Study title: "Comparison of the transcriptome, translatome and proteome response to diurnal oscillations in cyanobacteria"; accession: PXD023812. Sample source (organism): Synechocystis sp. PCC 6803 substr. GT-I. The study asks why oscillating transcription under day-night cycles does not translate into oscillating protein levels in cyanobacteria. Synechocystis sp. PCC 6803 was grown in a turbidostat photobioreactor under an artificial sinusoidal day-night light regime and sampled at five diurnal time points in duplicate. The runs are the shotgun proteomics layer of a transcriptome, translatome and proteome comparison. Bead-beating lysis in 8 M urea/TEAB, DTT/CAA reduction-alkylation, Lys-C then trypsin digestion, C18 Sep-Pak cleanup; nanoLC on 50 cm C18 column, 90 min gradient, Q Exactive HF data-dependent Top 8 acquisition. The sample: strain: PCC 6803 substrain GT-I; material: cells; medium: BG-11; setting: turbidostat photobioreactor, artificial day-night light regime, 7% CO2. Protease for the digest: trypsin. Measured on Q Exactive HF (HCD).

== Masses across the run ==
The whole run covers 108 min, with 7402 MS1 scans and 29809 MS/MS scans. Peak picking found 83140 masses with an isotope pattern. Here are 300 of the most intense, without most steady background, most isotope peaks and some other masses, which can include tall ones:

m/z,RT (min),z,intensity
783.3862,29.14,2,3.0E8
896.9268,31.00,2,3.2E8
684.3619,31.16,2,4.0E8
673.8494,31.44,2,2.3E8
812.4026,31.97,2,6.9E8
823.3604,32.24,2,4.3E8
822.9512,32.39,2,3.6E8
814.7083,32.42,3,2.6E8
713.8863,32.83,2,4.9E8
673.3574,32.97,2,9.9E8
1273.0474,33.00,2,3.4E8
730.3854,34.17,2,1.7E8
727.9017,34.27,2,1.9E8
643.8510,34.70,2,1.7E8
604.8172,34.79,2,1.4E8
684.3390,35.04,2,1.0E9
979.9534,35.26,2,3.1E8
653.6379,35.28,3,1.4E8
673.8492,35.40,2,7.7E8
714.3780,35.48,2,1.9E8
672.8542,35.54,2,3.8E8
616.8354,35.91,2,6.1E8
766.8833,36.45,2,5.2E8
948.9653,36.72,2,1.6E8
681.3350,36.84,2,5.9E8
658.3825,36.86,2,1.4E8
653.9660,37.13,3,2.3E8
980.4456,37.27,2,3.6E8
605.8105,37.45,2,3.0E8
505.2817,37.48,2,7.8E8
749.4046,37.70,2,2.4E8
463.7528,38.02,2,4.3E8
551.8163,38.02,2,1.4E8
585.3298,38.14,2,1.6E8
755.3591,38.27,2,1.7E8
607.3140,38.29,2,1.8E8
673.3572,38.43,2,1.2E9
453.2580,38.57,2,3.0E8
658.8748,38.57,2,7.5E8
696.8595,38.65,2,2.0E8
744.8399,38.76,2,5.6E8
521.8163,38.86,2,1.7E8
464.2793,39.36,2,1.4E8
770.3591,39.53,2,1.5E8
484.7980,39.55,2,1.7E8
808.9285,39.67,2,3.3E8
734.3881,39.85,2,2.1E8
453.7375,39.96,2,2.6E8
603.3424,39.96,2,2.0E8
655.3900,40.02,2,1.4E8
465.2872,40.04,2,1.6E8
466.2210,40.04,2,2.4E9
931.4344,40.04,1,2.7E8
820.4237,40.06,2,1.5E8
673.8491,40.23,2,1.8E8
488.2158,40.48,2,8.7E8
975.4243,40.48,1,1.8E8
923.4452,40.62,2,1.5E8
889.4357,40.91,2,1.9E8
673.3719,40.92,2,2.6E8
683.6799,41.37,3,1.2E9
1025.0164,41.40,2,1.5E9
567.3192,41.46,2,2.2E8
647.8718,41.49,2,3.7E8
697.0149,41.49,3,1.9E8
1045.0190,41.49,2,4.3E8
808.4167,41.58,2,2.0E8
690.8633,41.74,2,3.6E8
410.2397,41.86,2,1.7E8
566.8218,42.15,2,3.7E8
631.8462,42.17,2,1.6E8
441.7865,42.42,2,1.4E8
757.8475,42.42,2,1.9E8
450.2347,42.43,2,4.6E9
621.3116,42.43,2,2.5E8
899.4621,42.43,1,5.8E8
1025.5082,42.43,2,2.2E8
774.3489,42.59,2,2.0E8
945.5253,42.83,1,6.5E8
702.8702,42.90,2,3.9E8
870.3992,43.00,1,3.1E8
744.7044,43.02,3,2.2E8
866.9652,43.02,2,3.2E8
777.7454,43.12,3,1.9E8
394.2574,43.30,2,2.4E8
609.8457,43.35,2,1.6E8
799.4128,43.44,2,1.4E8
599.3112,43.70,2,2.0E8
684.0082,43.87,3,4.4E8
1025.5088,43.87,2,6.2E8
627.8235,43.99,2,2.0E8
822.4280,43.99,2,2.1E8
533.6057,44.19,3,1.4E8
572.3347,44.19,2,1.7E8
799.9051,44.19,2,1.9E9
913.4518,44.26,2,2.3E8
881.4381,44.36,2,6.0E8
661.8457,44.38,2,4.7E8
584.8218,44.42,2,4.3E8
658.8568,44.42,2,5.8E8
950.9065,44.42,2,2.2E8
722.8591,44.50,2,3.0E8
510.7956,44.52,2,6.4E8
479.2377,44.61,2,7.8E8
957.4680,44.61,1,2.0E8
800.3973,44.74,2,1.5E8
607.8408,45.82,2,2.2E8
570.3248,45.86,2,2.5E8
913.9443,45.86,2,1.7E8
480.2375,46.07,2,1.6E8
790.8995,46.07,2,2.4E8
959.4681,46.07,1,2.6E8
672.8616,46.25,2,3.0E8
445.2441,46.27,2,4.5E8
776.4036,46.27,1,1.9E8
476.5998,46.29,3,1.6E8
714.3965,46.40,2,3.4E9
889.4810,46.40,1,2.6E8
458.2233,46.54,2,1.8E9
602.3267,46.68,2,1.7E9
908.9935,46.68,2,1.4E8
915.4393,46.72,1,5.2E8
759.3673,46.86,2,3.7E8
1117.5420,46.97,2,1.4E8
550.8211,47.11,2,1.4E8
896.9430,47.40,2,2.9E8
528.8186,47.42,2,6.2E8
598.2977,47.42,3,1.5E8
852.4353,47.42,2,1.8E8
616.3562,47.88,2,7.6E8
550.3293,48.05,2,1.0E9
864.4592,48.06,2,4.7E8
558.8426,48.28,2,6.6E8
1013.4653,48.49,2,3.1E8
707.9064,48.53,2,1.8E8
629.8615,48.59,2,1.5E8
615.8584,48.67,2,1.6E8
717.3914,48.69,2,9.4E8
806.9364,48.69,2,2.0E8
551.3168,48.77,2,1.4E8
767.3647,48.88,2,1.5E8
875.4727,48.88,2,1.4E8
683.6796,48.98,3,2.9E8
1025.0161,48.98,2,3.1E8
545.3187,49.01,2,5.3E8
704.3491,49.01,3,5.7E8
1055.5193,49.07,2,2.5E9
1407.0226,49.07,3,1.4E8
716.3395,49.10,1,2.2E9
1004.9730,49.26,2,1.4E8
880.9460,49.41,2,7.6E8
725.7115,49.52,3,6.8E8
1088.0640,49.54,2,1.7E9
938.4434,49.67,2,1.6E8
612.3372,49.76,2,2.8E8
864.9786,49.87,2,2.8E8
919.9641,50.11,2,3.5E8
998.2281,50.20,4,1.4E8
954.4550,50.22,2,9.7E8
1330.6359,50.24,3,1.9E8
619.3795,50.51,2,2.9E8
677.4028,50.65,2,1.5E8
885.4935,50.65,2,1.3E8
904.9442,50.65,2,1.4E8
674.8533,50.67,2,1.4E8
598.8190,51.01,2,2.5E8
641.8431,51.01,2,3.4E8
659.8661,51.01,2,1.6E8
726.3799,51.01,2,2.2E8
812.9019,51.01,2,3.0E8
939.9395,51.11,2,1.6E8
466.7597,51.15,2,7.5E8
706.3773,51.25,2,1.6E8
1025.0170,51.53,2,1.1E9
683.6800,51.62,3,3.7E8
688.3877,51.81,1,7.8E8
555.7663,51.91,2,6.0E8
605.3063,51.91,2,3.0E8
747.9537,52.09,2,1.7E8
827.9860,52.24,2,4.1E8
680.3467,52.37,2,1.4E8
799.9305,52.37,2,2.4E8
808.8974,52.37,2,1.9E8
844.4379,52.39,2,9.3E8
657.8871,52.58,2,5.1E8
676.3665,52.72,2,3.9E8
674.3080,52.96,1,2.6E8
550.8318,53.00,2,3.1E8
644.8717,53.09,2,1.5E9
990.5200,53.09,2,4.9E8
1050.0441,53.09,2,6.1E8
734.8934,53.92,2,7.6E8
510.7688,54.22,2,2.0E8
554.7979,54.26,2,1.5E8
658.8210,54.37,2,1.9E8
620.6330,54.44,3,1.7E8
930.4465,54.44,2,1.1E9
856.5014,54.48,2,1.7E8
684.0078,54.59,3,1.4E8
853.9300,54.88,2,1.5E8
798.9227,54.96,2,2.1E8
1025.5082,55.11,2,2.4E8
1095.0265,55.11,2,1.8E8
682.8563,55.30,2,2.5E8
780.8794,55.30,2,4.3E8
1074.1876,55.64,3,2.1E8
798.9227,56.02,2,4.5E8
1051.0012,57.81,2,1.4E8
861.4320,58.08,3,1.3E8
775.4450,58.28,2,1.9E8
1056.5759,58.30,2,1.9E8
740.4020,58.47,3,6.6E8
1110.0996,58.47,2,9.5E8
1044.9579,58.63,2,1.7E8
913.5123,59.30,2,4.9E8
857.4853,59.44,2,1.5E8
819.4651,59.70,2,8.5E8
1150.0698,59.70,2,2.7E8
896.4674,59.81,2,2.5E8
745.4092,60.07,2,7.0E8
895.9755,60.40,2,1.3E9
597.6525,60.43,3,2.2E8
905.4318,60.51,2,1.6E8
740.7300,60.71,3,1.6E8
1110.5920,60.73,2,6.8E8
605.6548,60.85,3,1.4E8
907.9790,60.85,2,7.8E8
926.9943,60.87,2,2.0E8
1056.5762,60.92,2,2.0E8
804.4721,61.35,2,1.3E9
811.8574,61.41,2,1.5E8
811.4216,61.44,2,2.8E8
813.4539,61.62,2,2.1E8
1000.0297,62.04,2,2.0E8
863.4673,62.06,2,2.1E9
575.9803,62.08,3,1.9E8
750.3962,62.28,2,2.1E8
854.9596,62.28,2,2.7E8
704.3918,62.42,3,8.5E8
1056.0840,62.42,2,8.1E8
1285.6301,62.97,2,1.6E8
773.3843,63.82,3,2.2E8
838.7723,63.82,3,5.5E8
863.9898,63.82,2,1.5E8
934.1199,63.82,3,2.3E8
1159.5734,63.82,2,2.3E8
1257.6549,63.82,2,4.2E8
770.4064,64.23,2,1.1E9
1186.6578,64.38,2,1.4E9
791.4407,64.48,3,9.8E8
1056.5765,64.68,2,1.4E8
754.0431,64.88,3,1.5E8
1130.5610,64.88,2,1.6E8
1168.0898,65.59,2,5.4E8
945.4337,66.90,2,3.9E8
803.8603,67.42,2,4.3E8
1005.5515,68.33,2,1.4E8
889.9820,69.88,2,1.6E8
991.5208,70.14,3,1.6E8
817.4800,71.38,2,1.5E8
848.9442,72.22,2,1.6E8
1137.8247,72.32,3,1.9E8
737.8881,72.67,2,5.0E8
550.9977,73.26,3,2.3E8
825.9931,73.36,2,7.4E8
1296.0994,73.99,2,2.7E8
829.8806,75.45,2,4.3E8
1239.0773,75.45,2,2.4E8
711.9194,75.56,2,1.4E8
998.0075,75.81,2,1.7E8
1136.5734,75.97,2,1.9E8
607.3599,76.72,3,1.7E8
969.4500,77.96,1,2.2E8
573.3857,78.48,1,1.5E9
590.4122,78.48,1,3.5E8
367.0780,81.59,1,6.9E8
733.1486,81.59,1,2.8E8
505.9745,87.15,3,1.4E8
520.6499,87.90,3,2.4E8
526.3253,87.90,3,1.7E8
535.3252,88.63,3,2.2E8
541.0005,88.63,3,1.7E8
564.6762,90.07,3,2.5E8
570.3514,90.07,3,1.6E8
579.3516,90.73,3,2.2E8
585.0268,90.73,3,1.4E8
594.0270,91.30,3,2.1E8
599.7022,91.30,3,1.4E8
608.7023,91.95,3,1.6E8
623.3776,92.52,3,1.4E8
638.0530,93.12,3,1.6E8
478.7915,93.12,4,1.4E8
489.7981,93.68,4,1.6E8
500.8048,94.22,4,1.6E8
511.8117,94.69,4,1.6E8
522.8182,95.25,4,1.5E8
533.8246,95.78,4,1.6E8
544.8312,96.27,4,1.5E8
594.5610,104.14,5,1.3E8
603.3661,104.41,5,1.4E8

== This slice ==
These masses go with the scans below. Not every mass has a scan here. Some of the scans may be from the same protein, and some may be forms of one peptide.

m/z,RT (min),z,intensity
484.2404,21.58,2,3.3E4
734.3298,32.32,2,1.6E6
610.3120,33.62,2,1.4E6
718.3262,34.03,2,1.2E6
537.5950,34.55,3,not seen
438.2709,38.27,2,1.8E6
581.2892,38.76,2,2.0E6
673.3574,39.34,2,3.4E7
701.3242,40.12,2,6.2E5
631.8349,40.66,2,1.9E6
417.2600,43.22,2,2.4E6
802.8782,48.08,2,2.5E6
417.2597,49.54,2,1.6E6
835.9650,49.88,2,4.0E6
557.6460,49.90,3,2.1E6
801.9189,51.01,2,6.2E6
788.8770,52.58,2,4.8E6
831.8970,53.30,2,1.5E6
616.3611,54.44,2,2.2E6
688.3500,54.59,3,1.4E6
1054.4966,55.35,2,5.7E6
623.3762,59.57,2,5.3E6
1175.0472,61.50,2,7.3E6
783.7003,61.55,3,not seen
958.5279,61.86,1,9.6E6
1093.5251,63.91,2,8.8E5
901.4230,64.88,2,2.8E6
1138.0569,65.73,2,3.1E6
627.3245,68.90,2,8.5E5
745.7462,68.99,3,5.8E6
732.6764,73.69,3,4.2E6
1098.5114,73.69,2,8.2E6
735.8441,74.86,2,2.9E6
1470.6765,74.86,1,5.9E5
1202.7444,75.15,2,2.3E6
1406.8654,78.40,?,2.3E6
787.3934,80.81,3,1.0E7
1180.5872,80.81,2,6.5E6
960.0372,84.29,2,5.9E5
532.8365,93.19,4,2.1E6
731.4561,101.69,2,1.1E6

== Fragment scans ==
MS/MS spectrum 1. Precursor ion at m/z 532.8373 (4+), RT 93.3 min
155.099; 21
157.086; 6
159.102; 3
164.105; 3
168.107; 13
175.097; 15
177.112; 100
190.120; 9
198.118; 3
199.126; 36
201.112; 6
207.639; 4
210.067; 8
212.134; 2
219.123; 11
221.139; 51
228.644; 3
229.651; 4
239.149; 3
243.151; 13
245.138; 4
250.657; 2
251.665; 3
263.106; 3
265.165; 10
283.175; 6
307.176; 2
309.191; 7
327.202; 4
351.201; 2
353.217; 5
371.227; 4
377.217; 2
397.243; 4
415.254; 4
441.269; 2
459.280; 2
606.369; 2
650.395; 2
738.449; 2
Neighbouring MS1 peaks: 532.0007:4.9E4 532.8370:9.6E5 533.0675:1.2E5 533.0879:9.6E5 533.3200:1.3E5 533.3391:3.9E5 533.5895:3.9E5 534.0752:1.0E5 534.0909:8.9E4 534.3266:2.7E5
Fragment ions: -
Proposed peptide: unknown

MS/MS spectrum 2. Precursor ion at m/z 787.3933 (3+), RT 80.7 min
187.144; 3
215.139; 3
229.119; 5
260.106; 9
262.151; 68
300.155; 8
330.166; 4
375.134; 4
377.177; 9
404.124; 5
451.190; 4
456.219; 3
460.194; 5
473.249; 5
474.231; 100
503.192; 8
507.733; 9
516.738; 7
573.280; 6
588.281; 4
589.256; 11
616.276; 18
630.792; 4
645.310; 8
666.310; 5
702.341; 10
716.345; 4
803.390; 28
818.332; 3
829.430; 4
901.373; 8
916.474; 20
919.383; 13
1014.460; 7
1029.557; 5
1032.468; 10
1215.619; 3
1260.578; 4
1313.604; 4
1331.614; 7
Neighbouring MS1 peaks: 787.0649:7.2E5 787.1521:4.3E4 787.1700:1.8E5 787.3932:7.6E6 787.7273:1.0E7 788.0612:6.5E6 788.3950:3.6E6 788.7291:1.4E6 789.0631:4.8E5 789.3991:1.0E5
Fragment ions:
187.144	int(TI-CO)
215.139	int(TI)
229.119	int(LD)
260.106	b2+
262.151	y2+
300.155	int(LDA)
330.166	int(DTI)
375.134	b3+
377.177	y3+
404.124	int(C[Carbamidomethyl]DQ)
456.219	y4-H2O+
474.231	y4+
503.192	b4+
588.281	a5+
589.256	y5+
616.276	b5+
702.341	y6+
803.390	y7+
818.332	b7+
829.430	y15++
901.373	b8-H2O+
916.474	y8+
919.383	b8+
1014.460	b9-H2O+
1029.557	y9+
1032.468	b9+
1215.619	y11+
1260.578	b11+
1313.604	b12-H2O+
1331.614	b12+
Proposed peptide: VC[Carbamidomethyl]DQISDTILDALLTLDPN[Deamidated]SR [99%]
From: S-adenosylmethionine synthase (metK, P72871)

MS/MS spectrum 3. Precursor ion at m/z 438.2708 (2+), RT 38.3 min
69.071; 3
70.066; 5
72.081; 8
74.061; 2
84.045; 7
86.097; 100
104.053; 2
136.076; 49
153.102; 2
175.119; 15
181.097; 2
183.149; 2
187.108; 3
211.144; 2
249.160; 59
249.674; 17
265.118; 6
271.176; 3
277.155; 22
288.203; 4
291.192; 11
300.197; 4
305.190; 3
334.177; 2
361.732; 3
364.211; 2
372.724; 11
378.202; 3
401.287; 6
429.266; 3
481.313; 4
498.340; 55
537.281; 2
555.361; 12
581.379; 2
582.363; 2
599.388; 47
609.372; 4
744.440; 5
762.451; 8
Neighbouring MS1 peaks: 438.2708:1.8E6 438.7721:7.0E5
Fragment ions:
70.066	P immonium
74.061	T immonium
86.097	L/I immonium
136.076	Y immonium
175.119	y1+
183.149	int(PI-CO)
211.144	int(PI)
249.160	a2+
249.674	y4++
265.118	int(YT)
271.176	y2-NH3+
277.155	b2+
288.203	y2+
291.192	y5-H2O++
300.197	y5++
372.724	y6-H2O++
378.202	b3+
401.287	y3+
429.266	parent-H2O++
481.313	y4-NH3+
498.340	y4+
581.379	y5-H2O+
582.363	y5-NH3+
599.388	y5+
744.440	y6-H2O+
762.451	y6+
Proposed peptide: IYTPILR [99%]
From: Uncharacterized protein sll0936 (sll0936, P72861)

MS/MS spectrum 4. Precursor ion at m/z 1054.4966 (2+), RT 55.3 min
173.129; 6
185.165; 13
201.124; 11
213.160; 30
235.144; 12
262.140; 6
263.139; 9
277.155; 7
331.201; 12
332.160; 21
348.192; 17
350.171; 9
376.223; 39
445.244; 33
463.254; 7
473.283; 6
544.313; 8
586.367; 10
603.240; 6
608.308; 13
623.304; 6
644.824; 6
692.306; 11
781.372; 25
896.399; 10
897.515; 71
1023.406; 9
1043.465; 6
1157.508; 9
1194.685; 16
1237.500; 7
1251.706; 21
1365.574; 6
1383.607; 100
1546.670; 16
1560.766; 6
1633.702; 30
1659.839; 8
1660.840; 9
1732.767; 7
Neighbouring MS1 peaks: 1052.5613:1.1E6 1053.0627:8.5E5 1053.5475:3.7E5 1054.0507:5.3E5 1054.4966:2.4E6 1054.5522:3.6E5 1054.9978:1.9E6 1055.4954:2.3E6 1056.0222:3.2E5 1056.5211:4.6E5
Fragment ions:
185.165	a2+
213.160	b2+
235.144	int(YV-CO)
262.140	y2+
263.139	int(YV)
277.155	int(LY)
332.160	int(YVS-H2O)
350.171	int(YVS)
376.223	b3+
463.254	int(LYVS)
544.313	b5-H2O+
603.240	int(PENFD)
623.304	y5+
692.306	y12++
781.372	y7+
896.399	y8+
1043.465	y9+
1157.508	y10+
1383.607	y12+
1546.670	y13+
1633.702	y14+
1732.767	y15+
Proposed peptide: VLYVSYPENFDGTFDVDK [99%]
From: Sll0470 protein (sll0470, Q55847)
Probably mixed in: TVFVSSSM[Oxidation]GPSIPVDINALR, charge 2, m/z 1053.55; its peaks: b2+ 201.124, b3+ 348.192, y4+ 473.283, y5+ 586.367, y8+ 897.515, y11+ 1194.685, y12+ 1251.706, y16+ 1659.839

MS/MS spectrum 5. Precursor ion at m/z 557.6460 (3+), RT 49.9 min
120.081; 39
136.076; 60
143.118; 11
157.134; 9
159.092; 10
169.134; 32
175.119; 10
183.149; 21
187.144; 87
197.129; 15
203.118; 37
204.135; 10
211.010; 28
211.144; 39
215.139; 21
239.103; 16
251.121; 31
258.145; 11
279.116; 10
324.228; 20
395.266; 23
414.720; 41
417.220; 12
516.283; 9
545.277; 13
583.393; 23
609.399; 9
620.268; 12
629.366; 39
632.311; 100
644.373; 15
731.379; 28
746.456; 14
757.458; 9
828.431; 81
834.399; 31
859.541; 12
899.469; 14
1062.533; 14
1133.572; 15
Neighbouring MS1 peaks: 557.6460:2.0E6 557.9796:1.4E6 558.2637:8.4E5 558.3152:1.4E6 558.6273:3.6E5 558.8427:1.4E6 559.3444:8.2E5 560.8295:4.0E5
Fragment ions:
136.076	Y immonium
175.119	y1+
183.149	int(LP-CO)
187.144	a2+
197.129	b2-H2O+
211.144	int(LP)
215.139	b2+
324.228	int(LPL)
395.266	int(PLIA)
414.720	y7++
417.220	y3+
545.277	y4+
609.399	b6+
629.366	int(PLIAYA)
632.311	y5+
731.379	y6+
828.431	y7+
899.469	y8+
1062.533	y9+
1133.572	y10+
Proposed peptide: TLPLIAYAPVSQNQR [99%]
From: Photosystem I-associated linker protein CpcL (cpcL, P74625)

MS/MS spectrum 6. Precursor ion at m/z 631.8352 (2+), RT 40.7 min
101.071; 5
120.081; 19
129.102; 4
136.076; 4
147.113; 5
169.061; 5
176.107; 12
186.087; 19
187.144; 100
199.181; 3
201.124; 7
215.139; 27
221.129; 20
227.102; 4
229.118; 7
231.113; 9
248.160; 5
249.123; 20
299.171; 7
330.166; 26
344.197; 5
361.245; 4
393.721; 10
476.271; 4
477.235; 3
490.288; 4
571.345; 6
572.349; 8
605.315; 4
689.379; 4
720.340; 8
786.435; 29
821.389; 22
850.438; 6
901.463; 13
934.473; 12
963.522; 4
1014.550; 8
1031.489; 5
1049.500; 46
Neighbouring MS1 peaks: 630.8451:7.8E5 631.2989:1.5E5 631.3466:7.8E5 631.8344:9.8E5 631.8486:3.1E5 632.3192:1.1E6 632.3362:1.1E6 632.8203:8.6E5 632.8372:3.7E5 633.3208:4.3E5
Fragment ions:
120.081	F immonium
129.102	y1-H2O+
147.113	y1+
221.129	a2+
231.113	b2-H2O+
249.123	b2+
330.166	int(TID)
344.197	b3-H2O+
393.721	y8++
476.271	y4+
477.235	b4+
689.379	y7+
786.435	y8+
901.463	y9+
1014.550	y10+
Proposed peptide: FTIDPAAATVEK [99%]
From: Apocarotenoid-15,15'-oxygenase (sll1541, P74334)

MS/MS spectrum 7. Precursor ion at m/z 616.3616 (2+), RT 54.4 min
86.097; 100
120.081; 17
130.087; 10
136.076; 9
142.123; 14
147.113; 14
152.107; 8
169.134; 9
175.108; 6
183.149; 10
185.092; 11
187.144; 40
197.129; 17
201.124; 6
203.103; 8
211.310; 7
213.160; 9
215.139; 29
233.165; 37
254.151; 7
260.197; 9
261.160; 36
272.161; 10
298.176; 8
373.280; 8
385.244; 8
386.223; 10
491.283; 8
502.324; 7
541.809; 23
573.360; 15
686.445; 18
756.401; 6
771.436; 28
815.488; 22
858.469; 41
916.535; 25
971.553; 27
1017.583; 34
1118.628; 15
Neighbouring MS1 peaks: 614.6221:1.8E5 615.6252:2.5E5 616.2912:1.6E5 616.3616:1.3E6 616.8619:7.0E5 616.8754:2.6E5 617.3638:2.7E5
Fragment ions:
86.097	L/I immonium
130.087	y1-NH3+
147.113	y1+
175.108	int(TT-CO)
185.092	int(TT-H2O)
187.144	a2+
197.129	b2-H2O+
203.103	int(TT)
215.139	b2+
260.197	y2+
298.176	b3-H2O+
373.280	y3+
502.324	y4+
573.360	y5+
686.445	y6+
815.488	y7+
916.535	y8+
1017.583	y9+
1118.628	y10+
Proposed peptide: LTTTELAELLK [99%]
From: Uncharacterized protein (slr7054, Q6ZEE4)

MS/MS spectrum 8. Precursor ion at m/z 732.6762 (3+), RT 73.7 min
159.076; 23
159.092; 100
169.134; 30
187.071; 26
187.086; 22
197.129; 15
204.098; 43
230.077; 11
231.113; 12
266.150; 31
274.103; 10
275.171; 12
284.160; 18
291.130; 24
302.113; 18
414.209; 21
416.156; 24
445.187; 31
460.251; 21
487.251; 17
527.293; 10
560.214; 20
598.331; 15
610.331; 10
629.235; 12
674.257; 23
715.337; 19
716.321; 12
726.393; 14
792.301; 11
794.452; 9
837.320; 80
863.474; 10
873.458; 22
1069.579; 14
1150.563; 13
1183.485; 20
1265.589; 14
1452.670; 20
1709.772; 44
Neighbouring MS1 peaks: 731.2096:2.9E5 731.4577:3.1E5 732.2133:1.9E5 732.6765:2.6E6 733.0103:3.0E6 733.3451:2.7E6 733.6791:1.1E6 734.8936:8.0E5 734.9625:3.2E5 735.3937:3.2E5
Fragment ions:
159.076	int(SA)
159.092	W immonium
169.134	int(PV-CO)
187.071	y2-NH3+
197.129	int(PV)
204.098	y2+
230.077	int(DN)
231.113	a2+
266.150	int(PVS-H2O)
274.103	y3-NH3+
284.160	int(PVS)
291.130	y3+
302.113	int(WD)
414.209	int(RQE)
416.156	int(WDN)
445.187	b3+
487.251	y5+
527.293	int(LRQE)
560.214	b4+
674.257	b5+
837.320	b6+
1183.485	b9+
1452.670	b11+
1709.772	b13+
Proposed peptide: [Gln->pyro-Glu]-QFWDNYFQALRQEPVSAN [99%]
From: Phasin PhaP (phaP, P73545)

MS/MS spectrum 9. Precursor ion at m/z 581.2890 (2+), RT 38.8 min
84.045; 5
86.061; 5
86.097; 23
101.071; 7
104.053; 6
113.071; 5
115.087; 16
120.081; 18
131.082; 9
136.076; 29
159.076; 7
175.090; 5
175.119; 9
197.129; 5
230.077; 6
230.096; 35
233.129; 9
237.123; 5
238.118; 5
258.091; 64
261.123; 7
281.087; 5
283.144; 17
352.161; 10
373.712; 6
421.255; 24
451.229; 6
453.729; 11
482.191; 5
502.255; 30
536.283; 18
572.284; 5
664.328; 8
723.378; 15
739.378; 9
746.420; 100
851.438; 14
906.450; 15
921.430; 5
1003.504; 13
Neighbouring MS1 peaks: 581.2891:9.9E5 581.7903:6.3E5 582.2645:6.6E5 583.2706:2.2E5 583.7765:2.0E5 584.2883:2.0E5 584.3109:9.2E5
Fragment ions:
84.045	Q-NH3 immonium
86.097	L/I immonium
101.071	Q immonium
120.081	F immonium
136.076	Y immonium
175.119	y1+
283.144	a2+
572.284	parent-H2O++
723.378	y6+
851.438	y7+
Proposed peptide: FYQSSLFNR [90%]
From: Slr0341 protein (slr0341, Q55633)

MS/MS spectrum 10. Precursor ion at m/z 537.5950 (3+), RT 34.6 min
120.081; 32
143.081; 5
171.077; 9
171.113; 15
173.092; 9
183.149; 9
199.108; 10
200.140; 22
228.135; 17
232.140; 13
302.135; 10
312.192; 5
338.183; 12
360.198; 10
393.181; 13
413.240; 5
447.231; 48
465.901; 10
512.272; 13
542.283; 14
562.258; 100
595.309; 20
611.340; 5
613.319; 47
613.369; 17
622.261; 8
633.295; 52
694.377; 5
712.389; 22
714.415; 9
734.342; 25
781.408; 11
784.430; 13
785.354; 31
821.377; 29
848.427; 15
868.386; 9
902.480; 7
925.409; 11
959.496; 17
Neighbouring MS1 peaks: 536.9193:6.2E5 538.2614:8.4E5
Fragment ions: -
Proposed peptide: no reliable match

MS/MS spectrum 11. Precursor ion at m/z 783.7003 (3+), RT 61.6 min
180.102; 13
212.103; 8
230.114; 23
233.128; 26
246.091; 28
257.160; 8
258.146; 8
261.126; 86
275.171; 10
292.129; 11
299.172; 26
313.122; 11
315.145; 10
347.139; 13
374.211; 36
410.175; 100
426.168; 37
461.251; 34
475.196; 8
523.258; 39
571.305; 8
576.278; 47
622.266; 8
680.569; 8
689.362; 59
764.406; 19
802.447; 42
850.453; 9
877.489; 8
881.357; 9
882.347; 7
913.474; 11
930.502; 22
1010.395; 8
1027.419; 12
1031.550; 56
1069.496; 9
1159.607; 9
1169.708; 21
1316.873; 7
Fragment ions:
212.103	int(TQ-H2O)
230.114	int(TQ)
246.091	b2+
257.160	y2-H2O+
258.146	y2-NH3+
275.171	y2+
292.129	int(YQ)
315.145	int(WQ)
347.139	b3+
461.251	y3+
475.196	b4+
571.305	y9-H2O++
576.278	y4+
622.266	b5+
689.362	y5+
802.447	y6+
881.357	b7-NH3+
913.474	y7-NH3+
930.502	y7+
1010.395	b8-NH3+
1027.419	b8+
1031.550	y8+
1159.607	y9+
Proposed peptide: MNTQFFEEYQTQLLDWQK [99%]
From: Phasin PhaP (phaP, P73545)

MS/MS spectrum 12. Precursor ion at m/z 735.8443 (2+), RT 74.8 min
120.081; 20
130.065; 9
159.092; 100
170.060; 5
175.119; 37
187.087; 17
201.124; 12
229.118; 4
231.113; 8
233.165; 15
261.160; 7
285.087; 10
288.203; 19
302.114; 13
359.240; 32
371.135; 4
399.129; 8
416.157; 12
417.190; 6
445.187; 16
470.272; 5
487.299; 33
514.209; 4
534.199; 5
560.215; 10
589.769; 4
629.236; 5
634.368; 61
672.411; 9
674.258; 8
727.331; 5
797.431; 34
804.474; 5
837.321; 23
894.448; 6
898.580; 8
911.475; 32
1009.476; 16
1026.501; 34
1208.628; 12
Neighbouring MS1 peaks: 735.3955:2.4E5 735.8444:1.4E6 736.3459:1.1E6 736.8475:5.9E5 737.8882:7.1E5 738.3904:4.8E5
Relative to scan 8, this peptide measures about 725.33 Da lighter. Recurring here: scan 8's b3+, b4+, b5+ and b6+.
Fragment ions:
120.081	F immonium
159.092	W immonium
175.119	y1+
231.113	a2+
288.203	y2+
302.114	int(WD)
359.240	y3+
416.157	int(WDN)
417.190	a3+
445.187	b3+
470.272	y4-NH3+
487.299	y4+
560.215	b4+
634.368	y5+
674.258	b5+
727.331	parent-NH3++
797.431	y6+
837.321	b6+
894.448	y7-NH3+
911.475	y7+
1009.476	y8-NH3+
1026.501	y8+
Proposed peptide: [Gln->pyro-Glu]-QFWDNYFQALR [99%]
From: Phasin PhaP (phaP, P73545)

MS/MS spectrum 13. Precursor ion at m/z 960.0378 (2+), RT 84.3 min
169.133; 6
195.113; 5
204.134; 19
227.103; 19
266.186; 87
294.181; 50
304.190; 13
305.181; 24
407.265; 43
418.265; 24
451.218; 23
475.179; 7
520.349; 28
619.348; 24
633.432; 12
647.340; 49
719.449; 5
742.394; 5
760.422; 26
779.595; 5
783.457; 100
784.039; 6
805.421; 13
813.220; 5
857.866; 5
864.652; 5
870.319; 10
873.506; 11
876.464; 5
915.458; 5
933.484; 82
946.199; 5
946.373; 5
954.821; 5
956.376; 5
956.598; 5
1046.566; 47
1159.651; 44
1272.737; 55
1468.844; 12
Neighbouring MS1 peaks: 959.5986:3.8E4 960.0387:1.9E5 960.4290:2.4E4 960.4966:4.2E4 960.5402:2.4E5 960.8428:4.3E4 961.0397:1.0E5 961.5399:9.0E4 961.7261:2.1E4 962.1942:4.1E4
Fragment ions:
195.113	int(PP)
204.134	y2+
227.103	int(EP)
294.181	int(PPV)
305.181	y3+
407.265	int(PPVL)
418.265	y4+
451.218	b4+
520.349	int(PPVLL)
619.348	a6+
633.432	int(PPVLLI)
647.340	b6+
760.422	b7+
783.457	y15++
805.421	y7+
873.506	b8+
876.464	y8+
933.484	y9+
1046.566	y10+
1159.651	y11+
1272.737	y12+
1468.844	y14+
Proposed peptide: [Gln->pyro-Glu]-QLEPPVLLIGAC[Carbamidomethyl]NILTGK [99%]
From: Slr0060 protein (slr0060, Q55151)

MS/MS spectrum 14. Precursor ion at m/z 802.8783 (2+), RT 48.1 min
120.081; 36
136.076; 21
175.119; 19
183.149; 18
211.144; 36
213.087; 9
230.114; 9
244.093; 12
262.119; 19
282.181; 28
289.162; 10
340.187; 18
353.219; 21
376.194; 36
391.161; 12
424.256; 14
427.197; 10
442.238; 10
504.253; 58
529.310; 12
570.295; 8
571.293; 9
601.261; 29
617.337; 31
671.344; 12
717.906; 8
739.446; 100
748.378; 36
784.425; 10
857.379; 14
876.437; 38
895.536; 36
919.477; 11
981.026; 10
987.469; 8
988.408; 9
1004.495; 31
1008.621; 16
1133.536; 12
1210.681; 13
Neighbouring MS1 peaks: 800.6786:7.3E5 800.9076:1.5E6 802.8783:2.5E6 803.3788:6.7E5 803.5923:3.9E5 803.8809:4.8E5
Fragment ions:
120.081	F immonium
175.119	y1+
244.093	int(NE)
262.119	int(FN)
289.162	y2+
376.194	y3+
391.161	int(FNE)
504.253	y4+
601.261	b5+
617.337	y5+
748.378	y6+
857.379	b7+
876.437	y7+
987.469	y8-NH3+
1004.495	y8+
1133.536	y9+
Proposed peptide: [Gln->pyro-Glu]-QVFNEQQMIQSNR [99%]
From: Photosystem I-associated linker protein CpcL (cpcL, P74625)

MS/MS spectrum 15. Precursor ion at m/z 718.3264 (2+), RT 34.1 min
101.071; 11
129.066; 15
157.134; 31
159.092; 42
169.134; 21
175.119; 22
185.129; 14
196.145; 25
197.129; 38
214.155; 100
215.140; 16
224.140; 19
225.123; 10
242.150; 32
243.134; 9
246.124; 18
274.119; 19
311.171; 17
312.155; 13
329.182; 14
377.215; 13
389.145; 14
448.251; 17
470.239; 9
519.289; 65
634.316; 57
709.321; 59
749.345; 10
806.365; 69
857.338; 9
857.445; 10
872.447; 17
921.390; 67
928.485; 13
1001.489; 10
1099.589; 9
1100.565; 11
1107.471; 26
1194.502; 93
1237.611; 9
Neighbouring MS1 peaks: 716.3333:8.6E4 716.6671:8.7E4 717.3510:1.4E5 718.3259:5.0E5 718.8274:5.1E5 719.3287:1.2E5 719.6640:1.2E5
Fragment ions:
101.071	a1+
159.092	W immonium
175.119	y1+
214.155	a2+
224.140	b2-H2O+
225.123	b2-NH3+
242.150	b2+
246.124	int(SW-CO)
274.119	int(SW)
311.171	b3-H2O+
312.155	b3-NH3+
329.182	b3+
377.215	y3+
389.145	int(SWD)
448.251	y4+
519.289	y5+
634.316	y6+
709.321	parent-H2O++
749.345	y7+
806.365	y8+
921.390	y9+
1107.471	y10+
1194.502	y11+
Proposed peptide: QISWDGDN[Deamidated]AATTR [99%]
From: Glutamyl-tRNA(Gln) amidotransferase subunit C (gatC, Q55450)

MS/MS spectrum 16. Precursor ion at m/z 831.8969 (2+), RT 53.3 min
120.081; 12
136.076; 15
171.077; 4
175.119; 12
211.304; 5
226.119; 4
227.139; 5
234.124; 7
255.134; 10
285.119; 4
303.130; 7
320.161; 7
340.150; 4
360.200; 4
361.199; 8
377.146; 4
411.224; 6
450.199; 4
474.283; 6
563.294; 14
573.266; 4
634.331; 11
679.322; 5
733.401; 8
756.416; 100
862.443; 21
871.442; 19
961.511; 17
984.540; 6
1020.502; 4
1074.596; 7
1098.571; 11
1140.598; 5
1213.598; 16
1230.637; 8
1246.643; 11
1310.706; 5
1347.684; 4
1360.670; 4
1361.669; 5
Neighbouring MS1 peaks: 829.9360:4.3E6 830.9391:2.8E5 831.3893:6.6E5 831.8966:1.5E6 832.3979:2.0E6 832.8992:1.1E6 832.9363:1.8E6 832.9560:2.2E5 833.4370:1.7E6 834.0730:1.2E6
Fragment ions:
120.081	F immonium
171.077	b2-H2O+
175.119	y1+
285.119	b3-H2O+
303.130	b3+
361.199	y2+
377.146	int(NFD)
450.199	b4+
474.283	y3+
756.416	y6+
871.442	y7+
1098.571	y9+
1213.598	y10+
1360.670	y11+
1361.669	y11+ 13C
Proposed peptide: STNFDNLDPGQLWR [99%]
From: Apocarotenoid-15,15'-oxygenase (sll1541, P74334)

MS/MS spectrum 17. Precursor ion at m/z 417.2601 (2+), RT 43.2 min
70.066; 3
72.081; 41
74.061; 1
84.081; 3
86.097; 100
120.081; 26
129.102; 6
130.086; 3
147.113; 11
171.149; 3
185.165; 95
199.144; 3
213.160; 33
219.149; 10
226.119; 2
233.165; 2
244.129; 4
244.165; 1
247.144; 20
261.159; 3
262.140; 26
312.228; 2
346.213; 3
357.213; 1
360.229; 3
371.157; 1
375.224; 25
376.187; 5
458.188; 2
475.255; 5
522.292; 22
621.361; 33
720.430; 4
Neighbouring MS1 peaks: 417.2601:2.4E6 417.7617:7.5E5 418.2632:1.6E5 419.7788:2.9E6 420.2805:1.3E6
Fragment ions:
72.081	V immonium
84.081	K-NH3 immonium
86.097	L/I immonium
120.081	F immonium
129.102	y1-H2O+
130.086	y1-NH3+
147.113	y1+
185.165	a2+
213.160	b2+
233.165	int(LF-CO)
261.159	int(LF)
360.229	b3+
376.187	int(LFD)
475.255	b4+
621.361	y5+
Proposed peptide: VLFDVLK [75%]
From: Uncharacterized protein sll0936 (sll0936, P72861), if the peptide is right

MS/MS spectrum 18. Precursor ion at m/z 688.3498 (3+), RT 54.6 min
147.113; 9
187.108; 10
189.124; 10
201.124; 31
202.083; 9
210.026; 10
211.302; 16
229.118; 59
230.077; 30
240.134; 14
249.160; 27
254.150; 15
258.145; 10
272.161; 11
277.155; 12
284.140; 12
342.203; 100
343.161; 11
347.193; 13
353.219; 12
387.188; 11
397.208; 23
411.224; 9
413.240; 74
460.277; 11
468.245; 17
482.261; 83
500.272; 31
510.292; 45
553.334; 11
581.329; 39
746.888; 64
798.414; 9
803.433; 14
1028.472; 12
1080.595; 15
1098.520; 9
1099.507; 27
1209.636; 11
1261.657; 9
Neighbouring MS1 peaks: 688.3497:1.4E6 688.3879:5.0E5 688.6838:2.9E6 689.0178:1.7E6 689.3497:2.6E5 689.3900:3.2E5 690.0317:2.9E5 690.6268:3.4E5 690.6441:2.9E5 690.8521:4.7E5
Fragment ions:
147.113	y1+
202.083	a2+
230.077	b2+
343.161	b3+
746.888	y12++
803.433	y13++
1080.595	y9+
1209.636	y10+
Proposed peptide: NDLDLPWEYTDKVDVLK [90%]
From: S-adenosylmethionine synthase (metK, P72871)

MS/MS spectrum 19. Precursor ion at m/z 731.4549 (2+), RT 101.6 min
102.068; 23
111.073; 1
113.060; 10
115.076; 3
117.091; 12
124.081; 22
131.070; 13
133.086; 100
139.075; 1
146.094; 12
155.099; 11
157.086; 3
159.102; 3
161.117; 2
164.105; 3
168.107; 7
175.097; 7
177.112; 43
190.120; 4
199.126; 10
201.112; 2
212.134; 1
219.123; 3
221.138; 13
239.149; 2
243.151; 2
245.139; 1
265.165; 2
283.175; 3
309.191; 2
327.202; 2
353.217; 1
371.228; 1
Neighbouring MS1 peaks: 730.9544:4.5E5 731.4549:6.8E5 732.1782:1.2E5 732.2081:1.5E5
Fragment ions: -
Proposed peptide: not identified

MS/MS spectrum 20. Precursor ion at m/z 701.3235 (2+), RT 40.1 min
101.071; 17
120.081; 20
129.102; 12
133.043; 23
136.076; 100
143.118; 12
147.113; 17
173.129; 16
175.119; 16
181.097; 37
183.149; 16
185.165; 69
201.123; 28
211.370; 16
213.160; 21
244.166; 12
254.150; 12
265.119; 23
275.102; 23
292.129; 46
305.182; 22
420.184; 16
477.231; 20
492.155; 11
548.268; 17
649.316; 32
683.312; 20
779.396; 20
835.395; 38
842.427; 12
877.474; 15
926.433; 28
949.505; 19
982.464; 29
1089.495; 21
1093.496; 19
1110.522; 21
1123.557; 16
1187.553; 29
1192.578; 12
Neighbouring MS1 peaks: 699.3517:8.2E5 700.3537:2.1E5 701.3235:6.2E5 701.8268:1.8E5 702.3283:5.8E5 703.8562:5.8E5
Fragment ions:
129.102	y1-H2O+
133.043	C(cam) immonium
136.076	Y immonium
147.113	y1+
265.119	a2+
275.102	b2-H2O+
492.155	b4-H2O+
779.396	y7+
949.505	y9+
Proposed peptide: EYC[Carbamidomethyl]GLDTLGM[Oxidation]VK [90%]
From: Slr0569 protein (slr0569, Q55395)

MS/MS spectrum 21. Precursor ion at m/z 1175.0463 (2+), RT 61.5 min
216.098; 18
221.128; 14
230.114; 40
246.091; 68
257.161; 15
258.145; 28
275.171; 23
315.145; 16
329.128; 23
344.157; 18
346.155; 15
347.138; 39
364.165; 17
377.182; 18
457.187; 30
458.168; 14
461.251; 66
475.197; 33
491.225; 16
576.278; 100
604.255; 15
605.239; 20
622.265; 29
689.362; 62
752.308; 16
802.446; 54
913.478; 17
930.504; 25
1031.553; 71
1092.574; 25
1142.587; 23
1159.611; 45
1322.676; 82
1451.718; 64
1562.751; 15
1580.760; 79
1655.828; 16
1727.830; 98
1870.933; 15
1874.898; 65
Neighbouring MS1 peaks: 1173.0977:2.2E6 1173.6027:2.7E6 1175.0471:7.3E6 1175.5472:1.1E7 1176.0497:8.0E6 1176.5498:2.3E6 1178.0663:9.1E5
Same neutral mass as scan 11, in a different charge state and at about the same time. The peaks in common include that scan's y2+, y3+, y4+, y5+, y6+, y7+, y8+ and y9+.
Fragment ions:
216.098	int(NT)
230.114	int(TQ)
246.091	b2+
257.161	y2-H2O+
258.145	y2-NH3+
275.171	y2+
315.145	int(WQ)
329.128	b3-H2O+
344.157	int(NTQ)
347.138	b3+
377.182	int(TQF)
457.187	b4-H2O+
458.168	b4-NH3+
461.251	y3+
475.197	b4+
491.225	int(NTQF)
576.278	y4+
604.255	b5-H2O+
605.239	b5-NH3+
622.265	b5+
689.362	y5+
752.308	b6-NH3+
802.446	y6+
913.478	y7-NH3+
930.504	y7+
1031.553	y8+
1142.587	y9-NH3+
1159.611	y9+
1322.676	y10+
1451.718	y11+
1562.751	y12-H2O+
1580.760	y12+
1727.830	y13+
1874.898	y14+
Proposed peptide: MNTQFFEEYQTQLLDWQK [99%]
From: Phasin PhaP (phaP, P73545)

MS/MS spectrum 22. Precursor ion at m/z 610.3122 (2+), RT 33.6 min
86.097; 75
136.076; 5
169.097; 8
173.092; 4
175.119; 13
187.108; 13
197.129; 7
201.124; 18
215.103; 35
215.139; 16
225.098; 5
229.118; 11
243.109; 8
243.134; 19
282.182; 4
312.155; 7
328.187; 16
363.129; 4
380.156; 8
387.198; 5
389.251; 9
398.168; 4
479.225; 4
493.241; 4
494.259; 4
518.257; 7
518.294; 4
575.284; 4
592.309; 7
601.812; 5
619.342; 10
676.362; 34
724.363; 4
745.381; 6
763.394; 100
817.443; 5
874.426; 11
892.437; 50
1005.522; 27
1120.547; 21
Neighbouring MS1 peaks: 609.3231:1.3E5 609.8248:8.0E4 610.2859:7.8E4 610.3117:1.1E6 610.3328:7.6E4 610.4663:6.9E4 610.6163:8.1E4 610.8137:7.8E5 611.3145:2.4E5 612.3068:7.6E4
Fragment ions:
86.097	L/I immonium
175.119	y1+
187.108	a2+
197.129	int(TL-H2O)
201.124	int(DL-CO)
215.103	b2+
215.139	int(TL)
229.118	int(DL)
243.134	int(LE)
328.187	b3+
389.251	y3+
494.259	y9-H2O++
518.294	y4+
619.342	y5+
676.362	y6+
745.381	y7-H2O+
763.394	y7+
874.426	y8-H2O+
892.437	y8+
1005.522	y9+
1120.547	y10+
Proposed peptide: VDLESGTETLR [99%]
From: Apocarotenoid-15,15'-oxygenase (sll1541, P74334)

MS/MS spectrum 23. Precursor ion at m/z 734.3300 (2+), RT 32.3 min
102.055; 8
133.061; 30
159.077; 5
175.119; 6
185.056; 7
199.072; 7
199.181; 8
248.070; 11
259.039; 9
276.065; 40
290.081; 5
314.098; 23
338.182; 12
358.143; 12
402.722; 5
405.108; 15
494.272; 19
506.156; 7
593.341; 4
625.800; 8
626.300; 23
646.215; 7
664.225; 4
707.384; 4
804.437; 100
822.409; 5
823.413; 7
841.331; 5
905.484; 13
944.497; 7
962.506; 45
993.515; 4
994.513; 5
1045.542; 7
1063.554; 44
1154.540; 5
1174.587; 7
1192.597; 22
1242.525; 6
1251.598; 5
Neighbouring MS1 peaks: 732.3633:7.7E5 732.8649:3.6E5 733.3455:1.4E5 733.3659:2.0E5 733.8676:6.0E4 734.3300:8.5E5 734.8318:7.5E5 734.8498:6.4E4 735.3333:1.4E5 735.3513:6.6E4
Fragment ions:
102.055	E immonium
159.077	int(TG)
175.119	y1+
248.070	a2+
276.065	b2+
290.081	int(C[Carbamidomethyl]E)
338.182	y2+
402.722	y7++
405.108	b3+
494.272	y4+
506.156	b4+
593.341	y5+
646.215	b6-H2O+
664.225	b6+
707.384	y6+
804.437	y7+
905.484	y8+
944.497	y9-H2O+
962.506	y9+
1045.542	y10-H2O+
1063.554	y10+
1174.587	y11-H2O+
1192.597	y11+
Proposed peptide: DC[Carbamidomethyl]ETGTPNVGVYR [99%]
From: Uncharacterized protein sll0936 (sll0936, P72861)

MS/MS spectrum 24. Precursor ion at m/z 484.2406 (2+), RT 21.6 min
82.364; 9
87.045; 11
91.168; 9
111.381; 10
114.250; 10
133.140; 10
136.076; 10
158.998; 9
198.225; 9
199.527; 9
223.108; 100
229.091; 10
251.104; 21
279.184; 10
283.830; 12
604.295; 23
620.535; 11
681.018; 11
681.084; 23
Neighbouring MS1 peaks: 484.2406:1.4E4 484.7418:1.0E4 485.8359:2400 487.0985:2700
Fragment ions:
136.076	Y immonium
223.108	a2+
251.104	b2+
604.295	y5+
Proposed peptide: SYLEAQEK [90%]
From: Phasin PhaP (phaP, P73545)

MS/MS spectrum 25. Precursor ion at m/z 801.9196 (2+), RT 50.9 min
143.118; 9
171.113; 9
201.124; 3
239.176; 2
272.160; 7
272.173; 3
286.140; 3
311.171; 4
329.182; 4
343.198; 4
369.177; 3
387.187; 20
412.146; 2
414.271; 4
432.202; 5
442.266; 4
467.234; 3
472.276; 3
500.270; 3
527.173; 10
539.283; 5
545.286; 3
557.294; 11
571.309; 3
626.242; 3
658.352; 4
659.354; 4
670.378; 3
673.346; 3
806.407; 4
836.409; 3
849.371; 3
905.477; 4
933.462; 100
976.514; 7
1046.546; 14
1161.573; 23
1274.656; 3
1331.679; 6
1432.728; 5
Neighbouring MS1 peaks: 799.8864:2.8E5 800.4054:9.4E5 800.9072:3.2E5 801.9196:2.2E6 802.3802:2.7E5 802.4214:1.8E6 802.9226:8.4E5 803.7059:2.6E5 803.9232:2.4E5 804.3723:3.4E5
Fragment ions:
143.118	a2+
171.113	b2+
201.124	int(VT)
272.160	b3+
272.173	y2+
286.140	int(GLD)
311.171	b4-H2O+
329.182	b4+
387.187	int(TGLD)
414.271	a5+
432.202	y3+
442.266	b5+
467.234	y7++
539.283	b6-H2O+
545.286	y4+
557.294	b6+
670.378	b7+
673.346	y5+
836.409	y6+
933.462	y7+
1046.546	y8+
1161.573	y9+
1274.656	y10+
1331.679	b12+
1432.728	y12+
Proposed peptide: AVTGLDIPYQLC[Carbamidomethyl]PR [99%]
From: UDP-glucose 4-epimerase (galE, P73887)

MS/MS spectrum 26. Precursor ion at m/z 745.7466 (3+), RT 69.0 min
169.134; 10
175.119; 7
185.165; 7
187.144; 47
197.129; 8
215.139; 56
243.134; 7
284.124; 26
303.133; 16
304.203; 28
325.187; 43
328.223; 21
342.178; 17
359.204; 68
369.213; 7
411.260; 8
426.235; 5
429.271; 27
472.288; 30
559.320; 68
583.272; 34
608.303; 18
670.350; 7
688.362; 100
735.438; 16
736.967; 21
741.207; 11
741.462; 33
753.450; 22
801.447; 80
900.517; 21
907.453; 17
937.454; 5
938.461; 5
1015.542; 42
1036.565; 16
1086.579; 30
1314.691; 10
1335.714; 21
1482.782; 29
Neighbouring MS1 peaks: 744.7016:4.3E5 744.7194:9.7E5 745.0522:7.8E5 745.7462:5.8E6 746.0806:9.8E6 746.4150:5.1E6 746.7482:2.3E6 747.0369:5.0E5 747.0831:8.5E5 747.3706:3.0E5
Fragment ions:
175.119	y1+
187.144	a2+
197.129	b2-H2O+
215.139	b2+
243.134	int(IE)
284.124	int(PAD)
325.187	int(PVQ)
328.223	b3+
342.178	y3-NH3+
359.204	y3+
411.260	b4-H2O+
426.235	int(TPVQ)
429.271	b4+
472.288	y4+
559.320	y5+
583.272	int(PADIAD)
608.303	int(PVQPAD)
670.350	y6-H2O+
688.362	y6+
735.438	b7-H2O+
753.450	b7+
801.447	y7+
900.517	y8+
1015.542	y9+
1036.565	b10+
1086.579	y10+
1314.691	y12+
1335.714	b13+
1482.782	y14+
Proposed peptide: TILTPVQPADIADVIESLPSR [99%]
From: Magnesium transporter MgtE (mgtE, P73368)

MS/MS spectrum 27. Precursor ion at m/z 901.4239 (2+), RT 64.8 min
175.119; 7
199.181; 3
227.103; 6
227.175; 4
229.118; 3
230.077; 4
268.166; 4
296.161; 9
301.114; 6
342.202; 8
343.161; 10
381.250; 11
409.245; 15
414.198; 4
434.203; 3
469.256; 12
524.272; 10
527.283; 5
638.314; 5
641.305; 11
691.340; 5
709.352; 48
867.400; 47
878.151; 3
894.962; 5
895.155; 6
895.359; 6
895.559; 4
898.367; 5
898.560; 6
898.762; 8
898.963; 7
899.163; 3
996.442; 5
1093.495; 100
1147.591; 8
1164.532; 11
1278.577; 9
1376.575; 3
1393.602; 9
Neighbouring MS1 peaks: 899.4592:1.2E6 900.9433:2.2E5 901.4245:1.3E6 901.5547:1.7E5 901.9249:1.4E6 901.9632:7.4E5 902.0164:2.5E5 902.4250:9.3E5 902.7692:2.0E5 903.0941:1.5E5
Fragment ions:
175.119	y1+
199.181	int(LL-CO)
227.103	int(PE)
227.175	int(LL)
229.118	int(LD)
230.077	int(DN)
268.166	a3+
296.161	b3+
301.114	int(DNA)
342.202	int(LLD)
343.161	int(LDN)
381.250	a4+
409.245	b4+
414.198	int(LDNA)
469.256	y3+
524.272	b5+
638.314	b6+
641.305	y5+
691.340	b7-H2O+
709.352	b7+
867.400	y7+
996.442	y8+
1093.495	y9+
1164.532	y10+
1278.577	y11+
1376.575	y12-NH3+
1393.602	y12+
Proposed peptide: [Gln->pyro-Glu]-QALLDNAPEPEGDFFR [99%]
From: Glutamyl-tRNA(Gln) amidotransferase subunit C (gatC, Q55450)

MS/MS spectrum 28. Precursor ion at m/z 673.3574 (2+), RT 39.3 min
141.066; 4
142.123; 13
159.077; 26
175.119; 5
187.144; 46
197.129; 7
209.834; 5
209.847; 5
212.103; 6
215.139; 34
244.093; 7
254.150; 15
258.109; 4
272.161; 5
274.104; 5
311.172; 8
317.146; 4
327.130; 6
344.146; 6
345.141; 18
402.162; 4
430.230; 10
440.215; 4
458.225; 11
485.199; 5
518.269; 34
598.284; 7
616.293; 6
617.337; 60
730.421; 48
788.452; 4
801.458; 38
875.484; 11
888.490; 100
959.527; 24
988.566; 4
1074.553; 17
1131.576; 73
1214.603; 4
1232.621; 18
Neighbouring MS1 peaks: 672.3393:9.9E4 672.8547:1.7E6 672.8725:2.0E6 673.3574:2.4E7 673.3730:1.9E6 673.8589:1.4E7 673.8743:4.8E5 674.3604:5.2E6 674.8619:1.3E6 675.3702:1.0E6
Fragment ions:
141.066	b2-H2O+
159.077	b2+
175.119	y1+
274.104	b3+
959.527	y8+
Proposed peptide: GTDLQNDKVSLR [60%]
From: Type I restriction-modification system S subunit (sll8006, Q6ZE86), if the peptide is right

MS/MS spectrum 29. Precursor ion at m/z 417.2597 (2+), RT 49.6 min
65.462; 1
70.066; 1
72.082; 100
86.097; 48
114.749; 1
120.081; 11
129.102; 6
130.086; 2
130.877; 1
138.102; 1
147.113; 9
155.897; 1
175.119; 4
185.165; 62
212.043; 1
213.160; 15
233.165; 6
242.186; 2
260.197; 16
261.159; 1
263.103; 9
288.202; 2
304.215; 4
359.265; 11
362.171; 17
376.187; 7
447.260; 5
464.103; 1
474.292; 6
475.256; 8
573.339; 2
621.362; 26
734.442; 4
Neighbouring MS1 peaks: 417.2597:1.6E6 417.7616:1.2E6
Fragment ions:
72.082	V immonium
86.097	L/I immonium
120.081	F immonium
129.102	y1-H2O+
130.086	y1-NH3+
147.113	y1+
185.165	a2+
213.160	b2+
233.165	int(LF-CO)
242.186	y2-H2O+
260.197	y2+
261.159	int(LF)
263.103	int(FD)
359.265	y3+
362.171	int(FDV)
376.187	int(LFD)
447.260	a4+
474.292	y4+
475.256	b4+
621.362	y5+
734.442	y6+
Proposed peptide: VLFDVLK [99%]
From: Uncharacterized protein sll0936 (sll0936, P72861)

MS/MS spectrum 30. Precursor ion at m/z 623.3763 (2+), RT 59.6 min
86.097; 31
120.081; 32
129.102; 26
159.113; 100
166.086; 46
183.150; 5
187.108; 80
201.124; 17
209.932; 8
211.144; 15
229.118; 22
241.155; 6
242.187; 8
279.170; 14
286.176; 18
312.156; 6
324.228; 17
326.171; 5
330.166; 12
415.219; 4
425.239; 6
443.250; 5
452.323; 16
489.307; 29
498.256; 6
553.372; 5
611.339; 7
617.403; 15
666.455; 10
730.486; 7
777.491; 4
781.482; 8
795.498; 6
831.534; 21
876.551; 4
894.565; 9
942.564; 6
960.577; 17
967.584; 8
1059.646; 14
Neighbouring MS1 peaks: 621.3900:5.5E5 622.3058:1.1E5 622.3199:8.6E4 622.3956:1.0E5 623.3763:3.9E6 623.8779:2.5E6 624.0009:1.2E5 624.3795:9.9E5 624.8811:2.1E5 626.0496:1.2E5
Fragment ions:
86.097	L/I immonium
120.081	F immonium
159.113	a2+
166.086	y1+
183.150	int(PL-CO)
187.108	b2+
201.124	int(VE-CO)
211.144	int(PL)
229.118	int(VE)
242.187	int(LK)
279.170	y2+
286.176	b3+
312.156	int(VET-H2O)
324.228	int(PLL)
330.166	int(VET)
415.219	b4+
443.250	int(VETL)
452.323	int(LKPL)
489.307	y4+
498.256	b5-H2O+
611.339	b6-H2O+
617.403	y5+
730.486	y6+
831.534	y7+
942.564	y8-H2O+
960.577	y8+
967.584	b9+
1059.646	y9+
Proposed peptide: SVVETLKPLLF [99%]
From: Uncharacterized protein slr0245 (slr0245, P72702)

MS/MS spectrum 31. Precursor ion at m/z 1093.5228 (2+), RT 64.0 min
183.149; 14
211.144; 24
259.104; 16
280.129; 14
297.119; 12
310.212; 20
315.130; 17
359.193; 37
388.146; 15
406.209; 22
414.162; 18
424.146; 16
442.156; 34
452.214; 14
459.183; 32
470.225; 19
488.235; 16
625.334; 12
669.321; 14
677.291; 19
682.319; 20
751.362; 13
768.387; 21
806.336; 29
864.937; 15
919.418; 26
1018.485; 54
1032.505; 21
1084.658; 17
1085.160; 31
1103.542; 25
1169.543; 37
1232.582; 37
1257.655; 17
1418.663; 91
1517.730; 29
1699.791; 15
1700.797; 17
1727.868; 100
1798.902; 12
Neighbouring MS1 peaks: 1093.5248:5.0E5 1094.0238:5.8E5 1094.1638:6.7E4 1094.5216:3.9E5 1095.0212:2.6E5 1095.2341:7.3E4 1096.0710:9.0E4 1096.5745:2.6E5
Fragment ions:
183.149	int(PL-CO)
211.144	int(PL)
259.104	b3+
297.119	int(NEA-H2O)
310.212	int(PLV)
315.130	int(NEA)
359.193	y3+
388.146	b4+
442.156	b5-NH3+
459.183	b5+
625.334	int(PLVWE)
669.321	b7+
677.291	y6+
751.362	b8-NH3+
768.387	b8+
806.336	y7+
919.418	y8+
1032.505	y9+
1103.542	y10+
1232.582	y11+
1418.663	y12+
1517.730	y13+
1727.868	y15+
1798.902	y16+
Proposed peptide: SGNEAPLVWEALLEC[Carbamidomethyl]SAPDK [99%]
From: Slr0569 protein (slr0569, Q55395)

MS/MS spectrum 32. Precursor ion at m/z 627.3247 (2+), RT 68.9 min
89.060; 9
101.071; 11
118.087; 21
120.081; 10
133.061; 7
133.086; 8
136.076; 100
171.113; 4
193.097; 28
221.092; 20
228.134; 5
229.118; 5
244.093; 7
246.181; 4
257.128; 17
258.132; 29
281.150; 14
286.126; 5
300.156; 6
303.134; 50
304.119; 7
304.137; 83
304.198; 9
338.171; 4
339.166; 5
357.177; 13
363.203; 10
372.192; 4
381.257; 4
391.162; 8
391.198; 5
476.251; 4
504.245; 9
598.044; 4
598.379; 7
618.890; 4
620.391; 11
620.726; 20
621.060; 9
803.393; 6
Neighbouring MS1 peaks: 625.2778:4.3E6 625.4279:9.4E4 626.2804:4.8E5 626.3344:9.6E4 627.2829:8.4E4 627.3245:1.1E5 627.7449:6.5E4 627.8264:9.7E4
Fragment ions:
101.071	Q immonium
118.087	y1+
120.081	F immonium
136.076	Y immonium
228.134	int(GLG)
229.118	b2+
281.150	y2+
300.156	int(LEG)
338.171	y3+
339.166	b3-H2O+
357.177	b3+
391.162	int(DQF)
391.198	int(GLGY)
476.251	a4+
504.245	b4+
803.393	b7+
Proposed peptide: LDQFLEGLGYV [99%]
From: Slr6096 protein (slr6096, Q6YRQ8)

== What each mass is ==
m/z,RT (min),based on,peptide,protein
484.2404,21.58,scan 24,SYLEAQEK,phaP
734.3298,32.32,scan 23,DC[Carbamidomethyl]ETGTPNVGVYR,sll0936
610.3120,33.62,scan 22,VDLESGTETLR,sll1541
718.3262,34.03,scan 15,QISWDGDN[Deamidated]AATTR,gatC
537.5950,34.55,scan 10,unassigned,-
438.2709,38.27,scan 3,IYTPILR,sll0936
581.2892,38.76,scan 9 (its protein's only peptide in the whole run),FYQSSLFNR,Slr0341 protein (Q55633) (rests on one peptide)
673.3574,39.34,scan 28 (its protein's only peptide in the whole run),GTDLQNDKVSLR (uncertain),"Type I restriction-modification system S subunit (Q6ZE86), if the peptide is right (rests on one peptide)"
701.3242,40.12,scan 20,EYC[Carbamidomethyl]GLDTLGM[Oxidation]VK,Slr0569 protein (Q55395)
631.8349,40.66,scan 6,FTIDPAAATVEK,sll1541
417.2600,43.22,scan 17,VLFDVLK (uncertain),"sll0936, if the peptide is right"
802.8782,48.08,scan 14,[Gln->pyro-Glu]-QVFNEQQMIQSNR,cpcL
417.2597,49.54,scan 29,VLFDVLK,sll0936
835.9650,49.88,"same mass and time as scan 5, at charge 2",TLPLIAYAPVSQNQR,cpcL
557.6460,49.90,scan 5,TLPLIAYAPVSQNQR,cpcL
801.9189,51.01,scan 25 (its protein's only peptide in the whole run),AVTGLDIPYQLC[Carbamidomethyl]PR,galE (rests on one peptide)
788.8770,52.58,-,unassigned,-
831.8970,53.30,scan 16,STNFDNLDPGQLWR,sll1541
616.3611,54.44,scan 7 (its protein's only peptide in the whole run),LTTTELAELLK,Uncharacterized protein (Q6ZEE4) (rests on one peptide)
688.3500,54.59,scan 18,NDLDLPWEYTDKVDVLK,metK
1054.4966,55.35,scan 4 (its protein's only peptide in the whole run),VLYVSYPENFDGTFDVDK,Sll0470 protein (Q55847) (rests on one peptide)
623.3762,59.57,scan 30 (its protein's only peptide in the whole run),SVVETLKPLLF,slr0245 (rests on one peptide)
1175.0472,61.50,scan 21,MNTQFFEEYQTQLLDWQK,phaP
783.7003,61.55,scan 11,MNTQFFEEYQTQLLDWQK,phaP
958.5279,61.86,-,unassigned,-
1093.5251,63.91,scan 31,SGNEAPLVWEALLEC[Carbamidomethyl]SAPDK,Slr0569 protein (Q55395)
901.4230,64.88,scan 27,[Gln->pyro-Glu]-QALLDNAPEPEGDFFR,gatC
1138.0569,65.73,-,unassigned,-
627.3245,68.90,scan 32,LDQFLEGLGYV,Slr6096 protein (Q6YRQ8)
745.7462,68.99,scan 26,TILTPVQPADIADVIESLPSR,mgtE
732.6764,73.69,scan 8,[Gln->pyro-Glu]-QFWDNYFQALRQEPVSAN,phaP
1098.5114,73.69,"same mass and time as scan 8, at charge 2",[Gln->pyro-Glu]-QFWDNYFQALRQEPVSAN,phaP
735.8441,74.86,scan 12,[Gln->pyro-Glu]-QFWDNYFQALR,phaP
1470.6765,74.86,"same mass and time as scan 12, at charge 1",[Gln->pyro-Glu]-QFWDNYFQALR,phaP
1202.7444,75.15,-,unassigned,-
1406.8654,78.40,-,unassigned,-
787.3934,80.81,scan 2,VC[Carbamidomethyl]DQISDTILDALLTLDPN[Deamidated]SR,metK
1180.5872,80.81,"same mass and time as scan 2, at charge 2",VC[Carbamidomethyl]DQISDTILDALLTLDPN[Deamidated]SR,metK
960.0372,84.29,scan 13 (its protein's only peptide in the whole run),[Gln->pyro-Glu]-QLEPPVLLIGAC[Carbamidomethyl]NILTGK,Slr0060 protein (Q55151) (rests on one peptide)
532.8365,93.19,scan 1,unassigned,-
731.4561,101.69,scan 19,unassigned,-

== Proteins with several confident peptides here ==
- Scans 2 and 18: 2 peptides of S-adenosylmethionine synthase (metK, P72871). These scans cover residues 26-46 and 398-414 of its 426 residues.
- Scans 3, 23 and 29: 3 peptides of Uncharacterized protein sll0936 (sll0936, P72861). These scans cover residues 109-115, 164-176 and 333-339 of its 501 residues. Scan 17 may belong here too.
- Scans 5 and 14: 2 peptides of Photosystem I-associated linker protein CpcL (cpcL, P74625). These scans cover residues 2-16 and 52-64 of its 249 residues.
- Scans 6, 16 and 22: 3 peptides of Apocarotenoid-15,15'-oxygenase (sll1541, P74334). These scans cover residues 336-361 and 406-416 of its 490 residues.
- Scans 8, 11, 12, 21 and 24: 4 peptides of Phasin PhaP (phaP, P73545). These scans cover residues 1-18, 54-61 and 72-89 of its 89 residues.
- Scans 15 and 27: 2 peptides of Glutamyl-tRNA(Gln) amidotransferase subunit C (gatC, Q55450). These scans cover residues 66-94 of its 104 residues.
- Scans 20 and 31: 2 peptides of Slr0569 protein (slr0569, Q55395). These scans cover residues 446-465 and 475-486 of its 497 residues.